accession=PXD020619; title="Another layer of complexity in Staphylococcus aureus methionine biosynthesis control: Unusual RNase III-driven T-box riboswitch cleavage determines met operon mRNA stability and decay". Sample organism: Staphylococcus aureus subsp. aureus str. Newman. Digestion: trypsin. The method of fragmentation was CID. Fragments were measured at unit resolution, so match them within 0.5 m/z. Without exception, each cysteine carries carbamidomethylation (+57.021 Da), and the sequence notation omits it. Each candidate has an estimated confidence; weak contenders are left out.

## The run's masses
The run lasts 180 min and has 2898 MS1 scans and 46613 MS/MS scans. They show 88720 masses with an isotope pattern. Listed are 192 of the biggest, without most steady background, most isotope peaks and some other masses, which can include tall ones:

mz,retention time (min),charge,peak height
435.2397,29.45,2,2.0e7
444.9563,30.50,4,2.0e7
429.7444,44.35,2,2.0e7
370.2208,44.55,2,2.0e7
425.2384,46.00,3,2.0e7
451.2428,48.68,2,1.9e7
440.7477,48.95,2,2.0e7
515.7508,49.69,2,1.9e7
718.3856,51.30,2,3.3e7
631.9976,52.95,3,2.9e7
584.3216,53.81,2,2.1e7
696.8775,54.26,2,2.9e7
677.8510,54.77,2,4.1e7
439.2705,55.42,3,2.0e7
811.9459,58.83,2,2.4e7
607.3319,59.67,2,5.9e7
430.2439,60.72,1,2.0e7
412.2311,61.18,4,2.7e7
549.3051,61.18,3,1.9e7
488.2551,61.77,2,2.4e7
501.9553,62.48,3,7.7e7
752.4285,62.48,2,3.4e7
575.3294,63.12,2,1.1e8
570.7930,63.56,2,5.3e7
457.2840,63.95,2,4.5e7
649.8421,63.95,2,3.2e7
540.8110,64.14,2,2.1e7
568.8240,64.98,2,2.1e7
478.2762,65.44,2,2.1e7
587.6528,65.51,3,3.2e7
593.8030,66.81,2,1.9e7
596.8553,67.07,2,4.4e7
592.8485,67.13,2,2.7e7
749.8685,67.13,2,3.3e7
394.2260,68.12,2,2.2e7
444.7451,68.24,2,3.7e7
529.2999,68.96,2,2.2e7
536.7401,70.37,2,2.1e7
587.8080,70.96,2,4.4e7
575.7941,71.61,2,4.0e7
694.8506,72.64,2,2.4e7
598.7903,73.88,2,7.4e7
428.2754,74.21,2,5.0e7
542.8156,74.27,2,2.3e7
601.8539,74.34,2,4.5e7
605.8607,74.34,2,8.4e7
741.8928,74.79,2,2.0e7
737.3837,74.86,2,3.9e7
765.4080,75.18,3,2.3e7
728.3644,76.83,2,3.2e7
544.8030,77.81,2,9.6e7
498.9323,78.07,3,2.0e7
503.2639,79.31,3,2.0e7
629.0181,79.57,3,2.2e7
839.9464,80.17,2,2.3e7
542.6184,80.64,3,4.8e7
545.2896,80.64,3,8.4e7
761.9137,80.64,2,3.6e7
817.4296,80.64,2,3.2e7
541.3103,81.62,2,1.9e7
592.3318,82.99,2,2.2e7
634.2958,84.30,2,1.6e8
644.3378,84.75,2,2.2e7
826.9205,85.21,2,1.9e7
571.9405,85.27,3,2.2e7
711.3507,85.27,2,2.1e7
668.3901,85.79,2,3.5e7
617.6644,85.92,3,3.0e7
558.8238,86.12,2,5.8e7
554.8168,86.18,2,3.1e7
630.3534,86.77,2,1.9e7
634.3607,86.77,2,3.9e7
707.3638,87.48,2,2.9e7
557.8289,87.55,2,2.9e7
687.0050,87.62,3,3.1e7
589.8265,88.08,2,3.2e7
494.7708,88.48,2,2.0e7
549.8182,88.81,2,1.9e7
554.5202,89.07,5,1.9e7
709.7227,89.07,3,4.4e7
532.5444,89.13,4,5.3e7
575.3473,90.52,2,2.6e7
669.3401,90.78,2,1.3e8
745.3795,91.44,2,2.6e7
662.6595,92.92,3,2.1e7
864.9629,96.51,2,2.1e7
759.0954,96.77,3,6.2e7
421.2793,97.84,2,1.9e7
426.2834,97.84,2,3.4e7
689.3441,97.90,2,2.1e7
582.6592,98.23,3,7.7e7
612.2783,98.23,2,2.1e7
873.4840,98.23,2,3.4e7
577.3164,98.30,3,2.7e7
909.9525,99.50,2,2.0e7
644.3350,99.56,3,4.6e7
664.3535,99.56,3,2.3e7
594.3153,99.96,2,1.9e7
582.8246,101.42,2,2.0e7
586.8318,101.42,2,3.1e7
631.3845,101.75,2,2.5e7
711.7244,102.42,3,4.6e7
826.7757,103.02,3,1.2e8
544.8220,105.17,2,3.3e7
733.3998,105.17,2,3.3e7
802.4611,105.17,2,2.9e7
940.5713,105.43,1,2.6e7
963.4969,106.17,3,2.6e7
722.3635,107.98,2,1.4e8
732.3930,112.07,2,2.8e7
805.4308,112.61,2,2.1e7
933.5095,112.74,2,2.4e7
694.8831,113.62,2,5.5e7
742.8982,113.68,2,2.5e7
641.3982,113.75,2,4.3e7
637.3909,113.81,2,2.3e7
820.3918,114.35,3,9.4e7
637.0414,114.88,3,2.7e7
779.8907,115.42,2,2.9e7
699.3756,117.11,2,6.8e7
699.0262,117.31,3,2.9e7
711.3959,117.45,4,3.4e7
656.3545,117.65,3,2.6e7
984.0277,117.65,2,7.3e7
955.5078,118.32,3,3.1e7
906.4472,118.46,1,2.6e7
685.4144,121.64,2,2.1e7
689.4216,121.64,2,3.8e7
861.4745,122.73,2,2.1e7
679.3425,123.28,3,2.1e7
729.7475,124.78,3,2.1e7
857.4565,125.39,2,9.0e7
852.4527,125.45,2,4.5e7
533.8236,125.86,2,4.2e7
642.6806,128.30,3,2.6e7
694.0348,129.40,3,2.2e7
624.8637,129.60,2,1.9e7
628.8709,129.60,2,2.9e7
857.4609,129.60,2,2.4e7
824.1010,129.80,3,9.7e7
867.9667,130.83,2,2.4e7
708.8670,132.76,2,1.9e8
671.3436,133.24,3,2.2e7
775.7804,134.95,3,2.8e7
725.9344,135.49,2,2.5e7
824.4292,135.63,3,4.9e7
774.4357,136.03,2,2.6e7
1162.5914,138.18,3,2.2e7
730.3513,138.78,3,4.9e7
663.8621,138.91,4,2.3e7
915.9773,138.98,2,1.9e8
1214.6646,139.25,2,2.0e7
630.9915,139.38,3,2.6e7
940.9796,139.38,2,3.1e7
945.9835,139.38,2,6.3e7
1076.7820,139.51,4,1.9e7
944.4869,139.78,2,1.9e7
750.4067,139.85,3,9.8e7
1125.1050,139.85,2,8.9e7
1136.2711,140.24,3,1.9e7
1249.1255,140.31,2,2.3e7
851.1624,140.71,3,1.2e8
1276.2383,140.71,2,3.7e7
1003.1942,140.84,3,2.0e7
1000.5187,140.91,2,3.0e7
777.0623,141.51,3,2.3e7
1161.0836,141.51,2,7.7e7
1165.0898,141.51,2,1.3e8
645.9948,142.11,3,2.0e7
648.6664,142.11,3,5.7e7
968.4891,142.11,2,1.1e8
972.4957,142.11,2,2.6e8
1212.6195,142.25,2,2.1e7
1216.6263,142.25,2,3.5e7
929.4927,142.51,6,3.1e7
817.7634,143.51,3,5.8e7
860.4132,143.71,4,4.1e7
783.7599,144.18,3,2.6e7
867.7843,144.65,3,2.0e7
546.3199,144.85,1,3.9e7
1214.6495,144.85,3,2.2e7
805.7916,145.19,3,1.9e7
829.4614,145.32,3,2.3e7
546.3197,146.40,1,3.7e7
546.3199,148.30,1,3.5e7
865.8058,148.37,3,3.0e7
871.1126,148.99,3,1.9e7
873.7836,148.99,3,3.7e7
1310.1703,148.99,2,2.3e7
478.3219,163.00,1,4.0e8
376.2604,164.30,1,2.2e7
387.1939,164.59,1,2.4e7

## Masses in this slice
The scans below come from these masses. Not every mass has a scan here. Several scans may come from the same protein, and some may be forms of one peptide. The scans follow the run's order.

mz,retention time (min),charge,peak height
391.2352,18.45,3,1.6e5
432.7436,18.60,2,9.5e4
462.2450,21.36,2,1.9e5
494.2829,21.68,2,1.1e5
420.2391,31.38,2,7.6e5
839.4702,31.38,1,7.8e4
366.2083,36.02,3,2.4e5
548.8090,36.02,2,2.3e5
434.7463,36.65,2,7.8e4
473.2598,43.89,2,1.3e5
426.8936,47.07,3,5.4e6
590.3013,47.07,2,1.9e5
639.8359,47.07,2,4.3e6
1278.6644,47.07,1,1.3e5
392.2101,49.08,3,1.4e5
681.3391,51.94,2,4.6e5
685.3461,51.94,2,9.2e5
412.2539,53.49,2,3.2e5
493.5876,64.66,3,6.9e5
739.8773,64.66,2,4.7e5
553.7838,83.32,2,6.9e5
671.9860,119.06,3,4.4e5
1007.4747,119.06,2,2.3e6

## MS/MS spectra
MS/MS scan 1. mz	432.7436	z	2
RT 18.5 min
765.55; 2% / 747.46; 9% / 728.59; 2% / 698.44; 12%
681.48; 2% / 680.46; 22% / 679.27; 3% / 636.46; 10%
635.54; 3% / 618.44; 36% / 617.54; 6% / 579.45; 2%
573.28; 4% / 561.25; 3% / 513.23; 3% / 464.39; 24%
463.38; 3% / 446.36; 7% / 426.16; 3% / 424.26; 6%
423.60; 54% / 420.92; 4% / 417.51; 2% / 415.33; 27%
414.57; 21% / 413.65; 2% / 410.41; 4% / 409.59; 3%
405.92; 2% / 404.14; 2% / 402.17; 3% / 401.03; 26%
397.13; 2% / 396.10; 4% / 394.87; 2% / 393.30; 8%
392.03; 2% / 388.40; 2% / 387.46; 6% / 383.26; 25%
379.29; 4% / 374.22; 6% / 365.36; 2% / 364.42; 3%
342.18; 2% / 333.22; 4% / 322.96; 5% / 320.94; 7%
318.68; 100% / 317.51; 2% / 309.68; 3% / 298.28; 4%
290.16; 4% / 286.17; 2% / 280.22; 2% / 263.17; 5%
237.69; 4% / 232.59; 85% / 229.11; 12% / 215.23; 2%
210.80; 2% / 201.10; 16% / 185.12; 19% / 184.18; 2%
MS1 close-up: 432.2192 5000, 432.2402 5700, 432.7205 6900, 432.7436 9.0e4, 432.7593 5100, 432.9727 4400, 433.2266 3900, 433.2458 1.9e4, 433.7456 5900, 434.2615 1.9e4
Peptide: VEGDLR[Label:13C(6)15N(4)]R[Label:13C(6)15N(4)], probability 99%
Protein: Small ribosomal subunit protein uS13 (rpsM, A6QJ68)
Matched peaks:
ion	m/z
y1+	185.12
y3+	464.39
y5+	636.46
y5++	318.68
y6+	765.55
b2+	229.11
b4+	401.03
b6+	680.46
y2-H2O+	333.22
y3-H2O+	446.36
y6-H2O+	747.46
a2+	201.10
b4-H2O+ or y6++	383.26
precursor-H2O++	423.60
b4+ M+1	402.17
b6+ M+1	681.48

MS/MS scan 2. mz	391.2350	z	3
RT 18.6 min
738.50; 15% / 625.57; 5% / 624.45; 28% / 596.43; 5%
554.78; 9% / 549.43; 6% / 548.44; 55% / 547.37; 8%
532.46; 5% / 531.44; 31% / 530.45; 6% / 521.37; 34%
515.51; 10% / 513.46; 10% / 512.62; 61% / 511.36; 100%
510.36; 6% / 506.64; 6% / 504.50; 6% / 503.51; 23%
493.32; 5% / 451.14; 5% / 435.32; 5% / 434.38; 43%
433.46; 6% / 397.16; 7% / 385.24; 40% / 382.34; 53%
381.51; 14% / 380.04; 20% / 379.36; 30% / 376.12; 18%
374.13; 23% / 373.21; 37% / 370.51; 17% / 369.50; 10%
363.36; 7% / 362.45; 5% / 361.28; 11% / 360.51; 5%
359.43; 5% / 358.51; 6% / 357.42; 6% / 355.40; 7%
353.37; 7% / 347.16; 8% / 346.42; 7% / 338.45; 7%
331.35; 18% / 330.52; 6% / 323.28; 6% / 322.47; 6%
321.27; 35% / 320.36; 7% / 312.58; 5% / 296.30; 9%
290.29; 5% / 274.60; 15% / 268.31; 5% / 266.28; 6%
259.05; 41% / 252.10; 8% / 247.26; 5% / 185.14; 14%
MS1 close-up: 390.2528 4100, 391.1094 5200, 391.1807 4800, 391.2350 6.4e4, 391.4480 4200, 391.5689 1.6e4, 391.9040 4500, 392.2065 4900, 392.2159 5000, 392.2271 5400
Peptide: R[Label:13C(6)15N(4)]ETNLNIK[Label:13C(6)15N(2)]R[Label:13C(6)15N(4)], probability 99%
Protein: Small ribosomal subunit protein uS13 (rpsM, A6QJ68)
Matched peaks:
ion	m/z
y1+	185.14
y2+	321.27
y3+	434.38
y4+	548.44
y4++	274.60
y5++	331.35
y8++	503.51
b2+	296.30
b4+	511.36
b5+	624.45
b6+	738.50
b4-H2O+	493.32
a2+	268.31
b3-H2O+ or y6-H2O++	379.36
precursor-H2O+++	385.24
y3+ M+1	435.32
y4+ M+1	549.43
b5+ M+1	625.57

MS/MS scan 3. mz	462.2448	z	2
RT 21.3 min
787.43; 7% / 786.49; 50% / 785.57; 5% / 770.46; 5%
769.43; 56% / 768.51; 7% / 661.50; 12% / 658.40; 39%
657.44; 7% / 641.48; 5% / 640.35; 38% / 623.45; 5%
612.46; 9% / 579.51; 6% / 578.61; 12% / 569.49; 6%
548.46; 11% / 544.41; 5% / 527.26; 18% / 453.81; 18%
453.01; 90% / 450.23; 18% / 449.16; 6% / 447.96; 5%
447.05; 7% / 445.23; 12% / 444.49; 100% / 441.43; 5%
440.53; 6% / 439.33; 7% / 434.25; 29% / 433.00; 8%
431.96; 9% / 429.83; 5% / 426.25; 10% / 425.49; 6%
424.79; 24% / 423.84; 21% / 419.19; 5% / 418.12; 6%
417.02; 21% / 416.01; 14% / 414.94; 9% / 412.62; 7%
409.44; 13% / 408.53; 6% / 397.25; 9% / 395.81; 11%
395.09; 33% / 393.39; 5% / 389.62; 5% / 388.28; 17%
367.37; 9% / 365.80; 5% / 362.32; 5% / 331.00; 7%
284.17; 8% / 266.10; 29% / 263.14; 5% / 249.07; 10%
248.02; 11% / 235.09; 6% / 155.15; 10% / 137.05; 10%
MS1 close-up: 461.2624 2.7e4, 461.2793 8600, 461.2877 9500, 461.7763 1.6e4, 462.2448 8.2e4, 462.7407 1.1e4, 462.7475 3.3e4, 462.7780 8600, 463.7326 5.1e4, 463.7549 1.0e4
Peptide: HQNFIEK[Label:13C(6)15N(2)], probability 99%
Protein: thioredoxin-dependent peroxiredoxin (NWMN_1755, A0A0H3K9A6)
Matched peaks:
ion	m/z
y1+	155.15
y2+	284.17
y3+	397.25
y4+	544.41
y5+	658.40
y6+	786.49
b2+	266.10
b4+	527.26
b5+	640.35
b6+	769.43
y1-H2O+	137.05
y6-H2O+	768.51
b3-H2O+	362.32
precursor-H2O++	453.01
b5+ M+1	641.48
b6+ M+1	770.46
y6+ M+1	787.43

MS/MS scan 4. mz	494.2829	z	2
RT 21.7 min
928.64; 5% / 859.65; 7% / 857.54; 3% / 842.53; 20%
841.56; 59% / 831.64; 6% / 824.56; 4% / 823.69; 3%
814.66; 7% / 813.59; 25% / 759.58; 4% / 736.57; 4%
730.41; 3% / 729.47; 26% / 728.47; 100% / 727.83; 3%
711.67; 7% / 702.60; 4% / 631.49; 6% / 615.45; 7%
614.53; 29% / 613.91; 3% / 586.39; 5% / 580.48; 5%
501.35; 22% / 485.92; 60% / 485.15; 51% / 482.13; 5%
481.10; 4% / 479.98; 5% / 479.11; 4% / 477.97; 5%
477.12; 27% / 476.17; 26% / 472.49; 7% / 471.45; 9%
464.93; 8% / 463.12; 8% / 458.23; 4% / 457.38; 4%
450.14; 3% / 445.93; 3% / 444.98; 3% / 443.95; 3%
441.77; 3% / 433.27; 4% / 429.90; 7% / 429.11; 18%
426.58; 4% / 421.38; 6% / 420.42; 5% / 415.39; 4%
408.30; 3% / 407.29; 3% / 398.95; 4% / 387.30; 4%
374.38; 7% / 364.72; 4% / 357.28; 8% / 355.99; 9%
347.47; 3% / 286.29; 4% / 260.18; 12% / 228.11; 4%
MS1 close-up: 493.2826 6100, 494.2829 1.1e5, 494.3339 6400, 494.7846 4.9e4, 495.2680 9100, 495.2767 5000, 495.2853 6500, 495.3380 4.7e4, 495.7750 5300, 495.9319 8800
Peptide: RETNLNIK, probability 99%
Protein: Small ribosomal subunit protein uS13 (rpsM, A6QJ68)
Matched peaks:
ion	m/z
y2+	260.18
y3+	374.38
y6+	702.60
y7+	831.64
b2+	286.29
b3+	387.30
b4+	501.35
b5+	614.53
b6+	728.47
b7+	841.56
y3-NH3+	357.28
b7-NH3+	824.56
a5+	586.39
y7-H2O+ or a7+	813.59
precursor-H2O++	485.15
b5+ M+1	615.45
b6+ M+1	729.47
b7+ M+1	842.53

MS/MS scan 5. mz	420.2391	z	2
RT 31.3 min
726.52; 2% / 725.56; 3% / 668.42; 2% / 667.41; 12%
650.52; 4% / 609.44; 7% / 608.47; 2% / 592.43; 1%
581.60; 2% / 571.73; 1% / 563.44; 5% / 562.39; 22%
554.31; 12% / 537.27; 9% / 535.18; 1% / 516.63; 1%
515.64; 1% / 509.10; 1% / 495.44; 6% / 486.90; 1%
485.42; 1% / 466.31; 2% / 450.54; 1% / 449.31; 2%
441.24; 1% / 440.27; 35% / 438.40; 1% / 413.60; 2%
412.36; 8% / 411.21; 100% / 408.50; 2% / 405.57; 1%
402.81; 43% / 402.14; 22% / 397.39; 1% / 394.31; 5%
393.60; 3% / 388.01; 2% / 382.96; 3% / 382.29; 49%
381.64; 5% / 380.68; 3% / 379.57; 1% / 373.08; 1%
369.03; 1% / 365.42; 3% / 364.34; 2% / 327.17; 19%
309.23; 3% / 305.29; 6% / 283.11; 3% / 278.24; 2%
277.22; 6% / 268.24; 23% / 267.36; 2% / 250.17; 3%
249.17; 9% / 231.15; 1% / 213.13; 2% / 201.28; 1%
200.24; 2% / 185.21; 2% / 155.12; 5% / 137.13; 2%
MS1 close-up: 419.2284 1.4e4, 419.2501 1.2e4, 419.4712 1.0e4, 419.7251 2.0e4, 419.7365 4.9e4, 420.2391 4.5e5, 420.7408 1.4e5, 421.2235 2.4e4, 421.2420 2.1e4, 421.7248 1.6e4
Peptide: ETNLNIK[Label:13C(6)15N(2)], probability 99%
Protein: Small ribosomal subunit protein uS13 (rpsM, A6QJ68)
Matched peaks:
ion	m/z
y1+	155.12
y2+	268.24
y3+	382.29
y4+	495.44
y5+	609.44
y5++	305.29
y3-H2O+	364.34
b3-H2O+	327.17
b4-H2O+	440.27
b5-H2O+	554.31
b6-H2O+	667.41
precursor-H2O++	411.21

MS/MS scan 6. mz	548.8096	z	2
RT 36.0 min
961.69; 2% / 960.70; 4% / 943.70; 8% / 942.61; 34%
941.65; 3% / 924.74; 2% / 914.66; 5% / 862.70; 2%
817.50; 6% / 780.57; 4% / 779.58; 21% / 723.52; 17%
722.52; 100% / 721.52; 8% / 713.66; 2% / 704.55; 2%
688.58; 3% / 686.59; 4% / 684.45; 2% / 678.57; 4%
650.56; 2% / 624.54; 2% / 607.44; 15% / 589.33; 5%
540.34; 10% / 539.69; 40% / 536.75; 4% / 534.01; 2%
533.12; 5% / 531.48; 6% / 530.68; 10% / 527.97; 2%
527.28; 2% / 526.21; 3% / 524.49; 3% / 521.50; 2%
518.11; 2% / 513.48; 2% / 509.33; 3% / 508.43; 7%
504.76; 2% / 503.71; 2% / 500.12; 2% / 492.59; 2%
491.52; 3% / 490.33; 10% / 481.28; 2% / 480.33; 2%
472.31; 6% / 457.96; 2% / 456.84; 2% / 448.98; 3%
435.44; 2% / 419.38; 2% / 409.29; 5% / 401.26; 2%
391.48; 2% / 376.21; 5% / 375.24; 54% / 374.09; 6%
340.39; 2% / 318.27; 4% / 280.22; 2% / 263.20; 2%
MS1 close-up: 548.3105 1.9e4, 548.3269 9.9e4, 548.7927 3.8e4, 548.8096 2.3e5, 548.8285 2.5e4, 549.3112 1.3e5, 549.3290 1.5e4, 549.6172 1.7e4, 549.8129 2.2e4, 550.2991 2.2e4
Peptide: IR[Label:13C(6)15N(4)]EVVDGYK[Label:13C(6)15N(2)], probability 99%
Protein: Small ribosomal subunit protein uS13 (rpsM, A6QJ68)
Matched peaks:
ion	m/z
y2+	318.27
y3+	375.24
y4+	490.33
y6+	688.58
y7+	817.50
b3+	409.29
b4+	508.43
b5+	607.44
b6+	722.52
b7+	779.58
b8+	942.61
y4-H2O+	472.31
b2-NH3+	263.20
precursor-H2O++	539.69
y3+ M+1	376.21
y4+ M+1	491.52
b6+ M+1	723.52
b7+ M+1	780.57
b8+ M+1	943.70

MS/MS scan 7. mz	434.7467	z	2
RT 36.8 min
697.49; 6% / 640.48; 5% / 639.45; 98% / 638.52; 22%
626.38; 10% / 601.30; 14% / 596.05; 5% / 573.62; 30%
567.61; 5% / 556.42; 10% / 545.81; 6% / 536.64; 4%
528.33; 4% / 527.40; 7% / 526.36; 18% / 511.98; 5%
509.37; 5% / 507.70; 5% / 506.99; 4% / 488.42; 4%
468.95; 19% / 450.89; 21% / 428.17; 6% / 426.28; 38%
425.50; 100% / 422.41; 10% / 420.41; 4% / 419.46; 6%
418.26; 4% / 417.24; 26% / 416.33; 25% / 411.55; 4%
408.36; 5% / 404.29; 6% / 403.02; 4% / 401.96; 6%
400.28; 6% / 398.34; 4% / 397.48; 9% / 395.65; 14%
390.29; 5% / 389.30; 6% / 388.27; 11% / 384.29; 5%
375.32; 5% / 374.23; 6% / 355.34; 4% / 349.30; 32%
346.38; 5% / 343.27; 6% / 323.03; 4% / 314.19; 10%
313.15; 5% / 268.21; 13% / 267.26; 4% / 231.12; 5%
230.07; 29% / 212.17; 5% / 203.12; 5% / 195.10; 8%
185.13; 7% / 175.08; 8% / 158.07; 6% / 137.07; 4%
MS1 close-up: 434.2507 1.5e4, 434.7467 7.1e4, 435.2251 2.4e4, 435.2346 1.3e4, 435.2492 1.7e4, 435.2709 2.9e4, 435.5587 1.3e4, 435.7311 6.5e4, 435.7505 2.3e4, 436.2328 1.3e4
Peptide: TQIEELK[Label:13C(6)15N(2)], probability 98%
Protein: thioredoxin-dependent peroxiredoxin (NWMN_1755, A0A0H3K9A6)
Matched peaks:
ion	m/z
y2+	268.21
y3+	397.48
y4+	526.36
y5+	639.45
b2+	230.07
b3+	343.27
b5+	601.30
b2-H2O+	212.17
precursor-H2O++	425.50
y4+ M+1	527.40
y5+ M+1	640.48

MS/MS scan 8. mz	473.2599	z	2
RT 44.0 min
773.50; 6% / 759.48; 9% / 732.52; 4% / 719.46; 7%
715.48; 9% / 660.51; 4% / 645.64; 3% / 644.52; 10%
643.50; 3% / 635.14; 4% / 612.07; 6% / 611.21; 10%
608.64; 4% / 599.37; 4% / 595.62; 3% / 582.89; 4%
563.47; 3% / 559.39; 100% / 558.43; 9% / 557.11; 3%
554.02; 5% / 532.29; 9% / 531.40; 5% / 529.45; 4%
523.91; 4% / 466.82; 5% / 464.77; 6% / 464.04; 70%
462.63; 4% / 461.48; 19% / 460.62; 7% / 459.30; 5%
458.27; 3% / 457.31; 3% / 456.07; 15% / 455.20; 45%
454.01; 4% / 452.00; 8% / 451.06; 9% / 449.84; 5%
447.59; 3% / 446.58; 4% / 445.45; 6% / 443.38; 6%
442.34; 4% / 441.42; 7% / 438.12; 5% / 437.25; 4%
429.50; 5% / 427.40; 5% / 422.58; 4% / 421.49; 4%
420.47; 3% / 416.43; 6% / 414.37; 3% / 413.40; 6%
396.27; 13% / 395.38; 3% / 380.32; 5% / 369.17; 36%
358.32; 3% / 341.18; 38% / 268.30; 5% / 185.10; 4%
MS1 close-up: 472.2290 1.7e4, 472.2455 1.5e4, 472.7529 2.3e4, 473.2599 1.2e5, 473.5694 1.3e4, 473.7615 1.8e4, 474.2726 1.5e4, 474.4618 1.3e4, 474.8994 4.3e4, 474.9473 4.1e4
Peptide: ETGVYQLK[Label:13C(6)15N(2)], probability 95%
Protein: thioredoxin-dependent peroxiredoxin (NWMN_1755, A0A0H3K9A6)
Matched peaks:
ion	m/z
y2+	268.30
y3+	396.27
y4+	559.39
y6+	715.48
b4-H2O+	369.17
b5-H2O+	532.29
b7-H2O+	773.50
precursor-H2O++	464.04

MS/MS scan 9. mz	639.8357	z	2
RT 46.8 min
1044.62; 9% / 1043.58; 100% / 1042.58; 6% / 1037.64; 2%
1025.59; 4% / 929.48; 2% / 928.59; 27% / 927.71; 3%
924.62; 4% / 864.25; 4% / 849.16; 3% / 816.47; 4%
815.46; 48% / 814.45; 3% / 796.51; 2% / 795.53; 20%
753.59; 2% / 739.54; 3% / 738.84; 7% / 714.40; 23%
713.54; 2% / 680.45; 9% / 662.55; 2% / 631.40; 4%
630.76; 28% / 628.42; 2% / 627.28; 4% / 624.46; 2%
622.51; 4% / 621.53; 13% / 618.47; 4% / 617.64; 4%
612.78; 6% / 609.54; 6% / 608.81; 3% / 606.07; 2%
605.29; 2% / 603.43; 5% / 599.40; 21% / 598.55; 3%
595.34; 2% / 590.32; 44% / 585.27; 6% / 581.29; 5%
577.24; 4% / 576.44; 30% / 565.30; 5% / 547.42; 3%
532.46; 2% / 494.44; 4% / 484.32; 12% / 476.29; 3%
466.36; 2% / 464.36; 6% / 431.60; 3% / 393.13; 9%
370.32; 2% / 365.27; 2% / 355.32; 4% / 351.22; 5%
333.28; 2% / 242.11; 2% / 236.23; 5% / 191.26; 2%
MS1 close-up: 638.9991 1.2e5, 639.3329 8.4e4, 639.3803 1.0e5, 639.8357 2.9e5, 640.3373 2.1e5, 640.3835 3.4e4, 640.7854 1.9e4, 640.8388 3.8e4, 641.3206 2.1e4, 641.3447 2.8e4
Peptide: VK[Label:13C(6)15N(2)]DLTDDELGR[Label:13C(6)15N(4)], probability 99%
Protein: Small ribosomal subunit protein uS13 (rpsM, A6QJ68)
Matched peaks:
ion	m/z
y2+	242.11
y3+	355.32
y4+	484.32
y5+	599.40
y6+	714.40
y7+	815.46
y8+	928.59
y9+	1043.58
y10++	590.32
b2+	236.23
b3+	351.22
b4+	464.36
b6+	680.45
b7+	795.53
b8+	924.62
b9+	1037.64
y4-H2O+	466.36
y9-H2O+	1025.59
b3-H2O+	333.28
b5-H2O+	547.42
precursor-H2O++	630.76
b7+ M+1	796.51
y7+ M+1	816.47
y8+ M+1	929.48
y9+ M+1	1044.62

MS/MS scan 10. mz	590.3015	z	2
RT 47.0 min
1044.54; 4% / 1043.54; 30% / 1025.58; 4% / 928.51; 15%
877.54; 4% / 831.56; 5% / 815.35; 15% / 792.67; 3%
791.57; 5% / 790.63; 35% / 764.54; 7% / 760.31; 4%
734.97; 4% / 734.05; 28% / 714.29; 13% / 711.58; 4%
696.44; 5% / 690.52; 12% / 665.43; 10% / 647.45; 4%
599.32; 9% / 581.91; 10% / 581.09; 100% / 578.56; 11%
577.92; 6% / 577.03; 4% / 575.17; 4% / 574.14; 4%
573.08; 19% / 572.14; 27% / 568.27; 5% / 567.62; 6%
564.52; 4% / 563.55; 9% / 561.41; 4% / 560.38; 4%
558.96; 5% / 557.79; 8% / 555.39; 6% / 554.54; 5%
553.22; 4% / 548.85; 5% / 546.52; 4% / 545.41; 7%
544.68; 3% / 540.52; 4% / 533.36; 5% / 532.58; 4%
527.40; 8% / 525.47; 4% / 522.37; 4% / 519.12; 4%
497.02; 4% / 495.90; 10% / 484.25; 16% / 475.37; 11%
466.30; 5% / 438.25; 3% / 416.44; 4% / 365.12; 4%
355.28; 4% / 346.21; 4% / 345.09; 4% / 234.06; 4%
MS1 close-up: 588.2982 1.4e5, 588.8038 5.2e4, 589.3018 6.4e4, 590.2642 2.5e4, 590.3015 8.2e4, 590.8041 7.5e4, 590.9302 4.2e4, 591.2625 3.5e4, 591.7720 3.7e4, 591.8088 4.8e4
Relative to scan 9, this peptide measures about 99.07 Da lighter. Recurring here: scan 9's y3+, y4+, y5+, y6+, y7+, y8+ and y9+. Shifted by that mass: that scan's b4+ to 365.12 (b3+ here).
Peptide: K[Label:13C(6)15N(2)]DLTDDELGR[Label:13C(6)15N(4)], probability 99%
Protein: Small ribosomal subunit protein uS13 (rpsM, A6QJ68)
Matched peaks:
ion	m/z
y3+	355.28
y4+	484.25
y5+	599.32
y6+	714.29
y7+	815.35
y8+	928.51
y9+	1043.54
b3+	365.12
b2-H2O+	234.06
a4+	438.25
precursor-H2O++	581.09
y9+ M+1	1044.54

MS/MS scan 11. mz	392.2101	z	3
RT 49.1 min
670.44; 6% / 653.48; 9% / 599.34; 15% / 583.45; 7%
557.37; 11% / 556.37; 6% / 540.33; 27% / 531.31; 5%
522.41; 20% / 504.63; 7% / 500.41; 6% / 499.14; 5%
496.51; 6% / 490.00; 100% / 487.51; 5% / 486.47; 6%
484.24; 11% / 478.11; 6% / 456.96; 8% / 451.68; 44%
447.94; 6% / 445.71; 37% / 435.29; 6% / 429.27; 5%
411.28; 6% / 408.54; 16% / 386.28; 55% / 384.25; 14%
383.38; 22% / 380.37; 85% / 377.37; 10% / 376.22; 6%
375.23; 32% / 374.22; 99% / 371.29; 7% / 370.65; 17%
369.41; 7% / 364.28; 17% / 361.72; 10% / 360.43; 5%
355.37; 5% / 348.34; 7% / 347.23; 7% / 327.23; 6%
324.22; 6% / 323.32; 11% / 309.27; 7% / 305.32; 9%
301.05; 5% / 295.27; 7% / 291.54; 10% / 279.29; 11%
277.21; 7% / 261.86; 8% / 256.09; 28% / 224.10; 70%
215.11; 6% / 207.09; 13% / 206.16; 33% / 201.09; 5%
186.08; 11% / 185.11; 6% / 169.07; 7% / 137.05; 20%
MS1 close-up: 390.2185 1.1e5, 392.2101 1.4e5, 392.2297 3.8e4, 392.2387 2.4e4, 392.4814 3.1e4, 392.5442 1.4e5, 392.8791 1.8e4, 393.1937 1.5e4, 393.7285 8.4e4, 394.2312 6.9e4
Peptide: R[Label:13C(6)15N(4)]LMEISSYR[Label:13C(6)15N(4)], probability 99%
Protein: Small ribosomal subunit protein uS13 (rpsM, A6QJ68)
Matched peaks:
ion	m/z
y1+	185.11
y3+	435.29
b3+	411.28
b3++	206.16
b4+	540.33
b5+	653.48
b5++	327.23
b6++	370.65
b6-H2O++	361.72
y4+ or b4-H2O+	522.41
precursor-H2O+++	386.28

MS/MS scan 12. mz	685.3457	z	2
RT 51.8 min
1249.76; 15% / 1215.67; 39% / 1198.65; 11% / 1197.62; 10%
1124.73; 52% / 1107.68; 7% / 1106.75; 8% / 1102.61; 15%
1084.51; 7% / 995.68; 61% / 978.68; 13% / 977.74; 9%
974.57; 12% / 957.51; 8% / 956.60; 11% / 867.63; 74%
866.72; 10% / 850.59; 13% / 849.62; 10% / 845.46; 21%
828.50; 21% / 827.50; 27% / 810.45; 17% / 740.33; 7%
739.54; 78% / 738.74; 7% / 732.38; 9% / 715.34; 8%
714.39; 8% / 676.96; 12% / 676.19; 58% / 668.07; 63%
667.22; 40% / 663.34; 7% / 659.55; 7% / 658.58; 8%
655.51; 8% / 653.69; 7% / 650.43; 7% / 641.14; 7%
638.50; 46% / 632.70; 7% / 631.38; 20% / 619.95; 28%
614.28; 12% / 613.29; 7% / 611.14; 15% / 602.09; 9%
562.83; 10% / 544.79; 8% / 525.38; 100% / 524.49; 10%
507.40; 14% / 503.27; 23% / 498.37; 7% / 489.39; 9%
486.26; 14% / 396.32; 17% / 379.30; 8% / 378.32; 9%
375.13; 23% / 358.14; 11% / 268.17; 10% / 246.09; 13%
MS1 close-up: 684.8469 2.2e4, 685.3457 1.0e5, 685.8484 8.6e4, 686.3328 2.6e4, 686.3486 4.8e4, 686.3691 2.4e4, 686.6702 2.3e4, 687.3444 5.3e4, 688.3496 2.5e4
Peptide: MNEQQTIEQIK[Label:13C(6)15N(2)], probability 99%
Protein: Uncharacterized protein (NWMN_1768, A0A0H3KDM7)
Matched peaks:
ion	m/z
y2+	268.17
y3+	396.32
y4+	525.38
y5+	638.50
y6+	739.54
y7+	867.63
y8+	995.68
y8++	498.37
y9+	1124.73
y9++	562.83
y10++	619.95
b2+	246.09
b3+	375.13
b4+	503.27
b5+	631.38
b6+	732.38
b7+	845.46
b8+	974.57
b9+	1102.61
b10+	1215.67
y3-H2O+	378.32
y4-H2O+	507.40
y7-H2O+	849.62
y7-NH3+	850.59
b3-NH3+	358.14
b4-NH3+	486.26
b5-H2O+	613.29
b5-NH3+	614.28
b6-H2O+	714.39
b6-NH3+	715.34
b7-H2O+	827.50
b8-H2O+	956.60
b9-H2O+	1084.51
b10-H2O+	1197.62
b10-NH3+	1198.65
precursor-H2O++	676.19

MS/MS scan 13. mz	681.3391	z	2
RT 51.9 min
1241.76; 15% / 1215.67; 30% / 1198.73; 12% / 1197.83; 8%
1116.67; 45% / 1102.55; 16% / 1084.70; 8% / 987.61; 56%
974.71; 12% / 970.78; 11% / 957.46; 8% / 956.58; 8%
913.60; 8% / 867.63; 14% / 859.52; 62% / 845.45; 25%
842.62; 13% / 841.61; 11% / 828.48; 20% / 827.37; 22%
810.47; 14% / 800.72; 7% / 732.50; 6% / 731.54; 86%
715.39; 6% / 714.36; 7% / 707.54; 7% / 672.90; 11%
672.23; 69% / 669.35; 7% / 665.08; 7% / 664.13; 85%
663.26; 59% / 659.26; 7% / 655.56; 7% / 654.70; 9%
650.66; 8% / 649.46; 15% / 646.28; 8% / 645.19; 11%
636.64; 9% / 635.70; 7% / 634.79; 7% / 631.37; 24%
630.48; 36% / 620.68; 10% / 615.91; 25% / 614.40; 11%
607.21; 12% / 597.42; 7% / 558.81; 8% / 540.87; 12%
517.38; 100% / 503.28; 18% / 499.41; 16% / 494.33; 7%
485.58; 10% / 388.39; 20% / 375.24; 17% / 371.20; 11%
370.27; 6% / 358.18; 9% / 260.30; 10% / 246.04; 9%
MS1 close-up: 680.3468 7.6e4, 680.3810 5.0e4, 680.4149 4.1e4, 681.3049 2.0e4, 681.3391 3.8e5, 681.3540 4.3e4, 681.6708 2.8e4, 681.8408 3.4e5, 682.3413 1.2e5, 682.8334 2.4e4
Relative to scan 12, this peptide measures about 8.01 Da lighter. The peaks in common include that scan's b2+, b3+, b4+, b5+, b7+, b9+ and b10+. Shifted by that mass: that scan's y2+ to 260.30, y3+ to 388.39, y4+ to 517.38, y5+ to 630.48, y6+ to 731.54.
Peptide: MNEQQTIEQIK, probability 99%
Protein: Uncharacterized protein (NWMN_1768, A0A0H3KDM7)
Matched peaks:
ion	m/z
y2+	260.30
y3+	388.39
y4+	517.38
y5+	630.48
y6+	731.54
y7+	859.52
y8+	987.61
y8++	494.33
y9+	1116.67
y9++	558.81
y10++	615.91
b2+	246.04
b3+	375.24
b4+	503.28
b5+	631.37
b7+	845.45
b9+	1102.55
b10+	1215.67
y3-H2O+	370.27
y4-H2O+	499.41
y7-H2O+	841.61
b3-NH3+	358.18
b5-NH3+	614.40
b6-H2O+	714.36
b7-H2O+	827.37
b8-H2O+	956.58
precursor-H2O++	672.23

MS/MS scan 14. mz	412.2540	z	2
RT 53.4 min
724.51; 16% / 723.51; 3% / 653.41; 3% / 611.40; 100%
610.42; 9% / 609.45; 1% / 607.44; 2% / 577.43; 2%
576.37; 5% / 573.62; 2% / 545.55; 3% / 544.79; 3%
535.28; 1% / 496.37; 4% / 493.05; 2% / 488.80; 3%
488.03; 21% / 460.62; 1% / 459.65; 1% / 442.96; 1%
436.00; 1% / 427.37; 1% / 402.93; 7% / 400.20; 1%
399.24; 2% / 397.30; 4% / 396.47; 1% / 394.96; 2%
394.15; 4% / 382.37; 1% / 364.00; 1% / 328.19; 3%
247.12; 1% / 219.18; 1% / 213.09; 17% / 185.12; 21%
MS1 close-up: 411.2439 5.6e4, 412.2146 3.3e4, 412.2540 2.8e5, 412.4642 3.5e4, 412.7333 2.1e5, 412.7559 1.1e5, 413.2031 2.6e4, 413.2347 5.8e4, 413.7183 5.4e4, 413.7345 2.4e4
Peptide: VLDVIEK[Label:13C(6)15N(2)], probability 98%
Protein: thioredoxin-dependent peroxiredoxin (NWMN_1755, A0A0H3K9A6)
Matched peaks:
ion	m/z
y3+	397.30
y4+	496.37
y5+	611.40
y6+	724.51
b2+	213.09
b3+	328.19
a2+	185.12
a4+	399.24

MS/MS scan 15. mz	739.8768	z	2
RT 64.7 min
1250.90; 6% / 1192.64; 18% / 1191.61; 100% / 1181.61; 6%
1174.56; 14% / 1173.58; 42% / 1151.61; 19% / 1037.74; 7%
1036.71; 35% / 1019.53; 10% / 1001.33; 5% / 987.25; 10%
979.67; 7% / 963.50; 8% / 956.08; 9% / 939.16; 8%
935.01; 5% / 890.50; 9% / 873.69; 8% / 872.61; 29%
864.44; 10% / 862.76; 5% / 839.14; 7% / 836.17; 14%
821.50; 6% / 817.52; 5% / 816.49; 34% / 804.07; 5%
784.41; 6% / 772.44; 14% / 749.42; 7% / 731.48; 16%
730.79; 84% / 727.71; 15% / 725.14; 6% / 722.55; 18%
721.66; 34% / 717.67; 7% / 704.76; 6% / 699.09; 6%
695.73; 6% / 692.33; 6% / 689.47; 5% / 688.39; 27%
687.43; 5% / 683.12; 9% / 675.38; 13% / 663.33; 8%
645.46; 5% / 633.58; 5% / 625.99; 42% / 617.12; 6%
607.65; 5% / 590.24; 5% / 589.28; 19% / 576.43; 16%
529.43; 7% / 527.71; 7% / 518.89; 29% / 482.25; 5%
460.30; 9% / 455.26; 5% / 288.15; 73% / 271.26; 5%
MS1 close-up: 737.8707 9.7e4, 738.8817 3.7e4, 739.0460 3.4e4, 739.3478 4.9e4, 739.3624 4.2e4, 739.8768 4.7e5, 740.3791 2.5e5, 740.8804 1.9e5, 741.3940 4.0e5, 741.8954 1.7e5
Peptide: EVVDGYKVEGDLR, probability 99%
Protein: Small ribosomal subunit protein uS13 (rpsM, A6QJ68)
Matched peaks:
ion	m/z
y2+	288.15
y4+	460.30
y5+	589.28
y6+	688.39
y7+	816.49
y8+	979.67
y9+	1036.71
y9++	518.89
y10+	1151.61
y10++	576.43
y11++	625.99
y12++	675.38
b6+	663.33
b8+	890.50
b9+	1019.53
b11+	1191.61
y2-NH3+	271.26
b5-H2O+	482.25
b6-H2O+	645.46
b11-H2O+	1173.58
precursor-H2O++	730.79
y5+ M+1	590.24
y6+ M+1	689.47
y7+ M+1	817.52
y9+ M+1	1037.74
b11+ M+1	1192.64

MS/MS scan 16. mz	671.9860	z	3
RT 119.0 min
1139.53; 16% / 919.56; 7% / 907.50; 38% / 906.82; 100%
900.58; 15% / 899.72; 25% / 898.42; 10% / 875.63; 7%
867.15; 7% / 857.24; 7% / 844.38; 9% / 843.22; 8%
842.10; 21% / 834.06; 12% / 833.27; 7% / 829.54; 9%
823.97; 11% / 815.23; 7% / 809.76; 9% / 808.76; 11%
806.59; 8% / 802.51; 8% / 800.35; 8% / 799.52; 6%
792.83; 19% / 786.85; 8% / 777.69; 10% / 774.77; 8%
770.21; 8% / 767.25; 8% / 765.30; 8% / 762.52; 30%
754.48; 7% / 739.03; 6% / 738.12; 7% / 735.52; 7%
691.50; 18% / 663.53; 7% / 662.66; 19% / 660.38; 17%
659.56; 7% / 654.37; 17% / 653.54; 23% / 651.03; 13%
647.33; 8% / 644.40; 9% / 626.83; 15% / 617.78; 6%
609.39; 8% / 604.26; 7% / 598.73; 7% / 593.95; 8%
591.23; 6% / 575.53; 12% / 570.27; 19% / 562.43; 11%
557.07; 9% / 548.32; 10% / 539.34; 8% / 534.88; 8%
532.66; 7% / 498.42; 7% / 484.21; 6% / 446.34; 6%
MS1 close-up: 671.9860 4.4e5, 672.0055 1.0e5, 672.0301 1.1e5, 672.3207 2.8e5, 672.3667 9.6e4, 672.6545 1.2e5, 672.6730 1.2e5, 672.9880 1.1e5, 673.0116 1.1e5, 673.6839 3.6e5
Peptide: FYIGDDENNALAEITYR[Label:13C(6)15N(4)], probability 90%
Protein: Acetyltransferase, GNAT family protein (NWMN_2419, A0A0H3KAG0)
Matched peaks:
ion	m/z
y4+	562.43
y5+	691.50
y6+	762.52
y7+	875.63
b9++	534.88
b10+	1139.53
b10++	570.27
b11++	626.83
b12++	662.66
b15++	834.06
b12-H2O++	653.54
b16-H2O++	906.82

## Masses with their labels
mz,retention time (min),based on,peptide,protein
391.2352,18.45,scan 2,R[Label:13C(6)15N(4)]ETNLNIK[Label:13C(6)15N(2)]R[Label:13C(6)15N(4)],rpsM
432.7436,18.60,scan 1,VEGDLR[Label:13C(6)15N(4)]R[Label:13C(6)15N(4)],rpsM
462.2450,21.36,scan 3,HQNFIEK[Label:13C(6)15N(2)],thioredoxin-dependent peroxiredoxin (A0A0H3K9A6)
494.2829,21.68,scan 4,RETNLNIK,rpsM
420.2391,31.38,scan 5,ETNLNIK[Label:13C(6)15N(2)],rpsM
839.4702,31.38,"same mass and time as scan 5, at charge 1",ETNLNIK[Label:13C(6)15N(2)],rpsM
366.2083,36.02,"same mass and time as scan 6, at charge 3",IR[Label:13C(6)15N(4)]EVVDGYK[Label:13C(6)15N(2)],rpsM
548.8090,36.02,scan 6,IR[Label:13C(6)15N(4)]EVVDGYK[Label:13C(6)15N(2)],rpsM
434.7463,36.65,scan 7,TQIEELK[Label:13C(6)15N(2)],thioredoxin-dependent peroxiredoxin (A0A0H3K9A6)
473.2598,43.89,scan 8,ETGVYQLK[Label:13C(6)15N(2)],thioredoxin-dependent peroxiredoxin (A0A0H3K9A6)
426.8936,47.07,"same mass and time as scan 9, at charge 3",VK[Label:13C(6)15N(2)]DLTDDELGR[Label:13C(6)15N(4)],rpsM
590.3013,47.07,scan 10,K[Label:13C(6)15N(2)]DLTDDELGR[Label:13C(6)15N(4)],rpsM
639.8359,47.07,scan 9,VK[Label:13C(6)15N(2)]DLTDDELGR[Label:13C(6)15N(4)],rpsM
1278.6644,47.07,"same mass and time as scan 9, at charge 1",VK[Label:13C(6)15N(2)]DLTDDELGR[Label:13C(6)15N(4)],rpsM
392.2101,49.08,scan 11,R[Label:13C(6)15N(4)]LMEISSYR[Label:13C(6)15N(4)],rpsM
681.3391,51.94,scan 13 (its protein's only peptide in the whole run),MNEQQTIEQIK,Uncharacterized protein (A0A0H3KDM7) (rests on one peptide)
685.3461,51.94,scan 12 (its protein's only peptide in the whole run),MNEQQTIEQIK[Label:13C(6)15N(2)],Uncharacterized protein (A0A0H3KDM7) (rests on one peptide)
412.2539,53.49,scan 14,VLDVIEK[Label:13C(6)15N(2)],thioredoxin-dependent peroxiredoxin (A0A0H3K9A6)
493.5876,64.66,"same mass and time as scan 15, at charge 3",EVVDGYKVEGDLR,rpsM
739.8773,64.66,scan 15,EVVDGYKVEGDLR,rpsM
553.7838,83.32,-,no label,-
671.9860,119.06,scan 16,FYIGDDENNALAEITYR[Label:13C(6)15N(4)],"Acetyltransferase, GNAT family protein (A0A0H3KAG0)"
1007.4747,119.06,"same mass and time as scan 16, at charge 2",FYIGDDENNALAEITYR[Label:13C(6)15N(4)],"Acetyltransferase, GNAT family protein (A0A0H3KAG0)"

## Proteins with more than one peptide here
- Scans 1, 2, 4, 5, 6, 9, 10, 11 and 15: 9 peptides of Small ribosomal subunit protein uS13 (rpsM, A6QJ68). These scans cover residues 45-87 of its 121 residues.
- Scans 3, 7, 8 and 14: 4 peptides of thioredoxin-dependent peroxiredoxin (NWMN_1755, A0A0H3K9A6). These scans cover residues 76-82, 100-107, 130-136 and 141-147 of its 151 residues.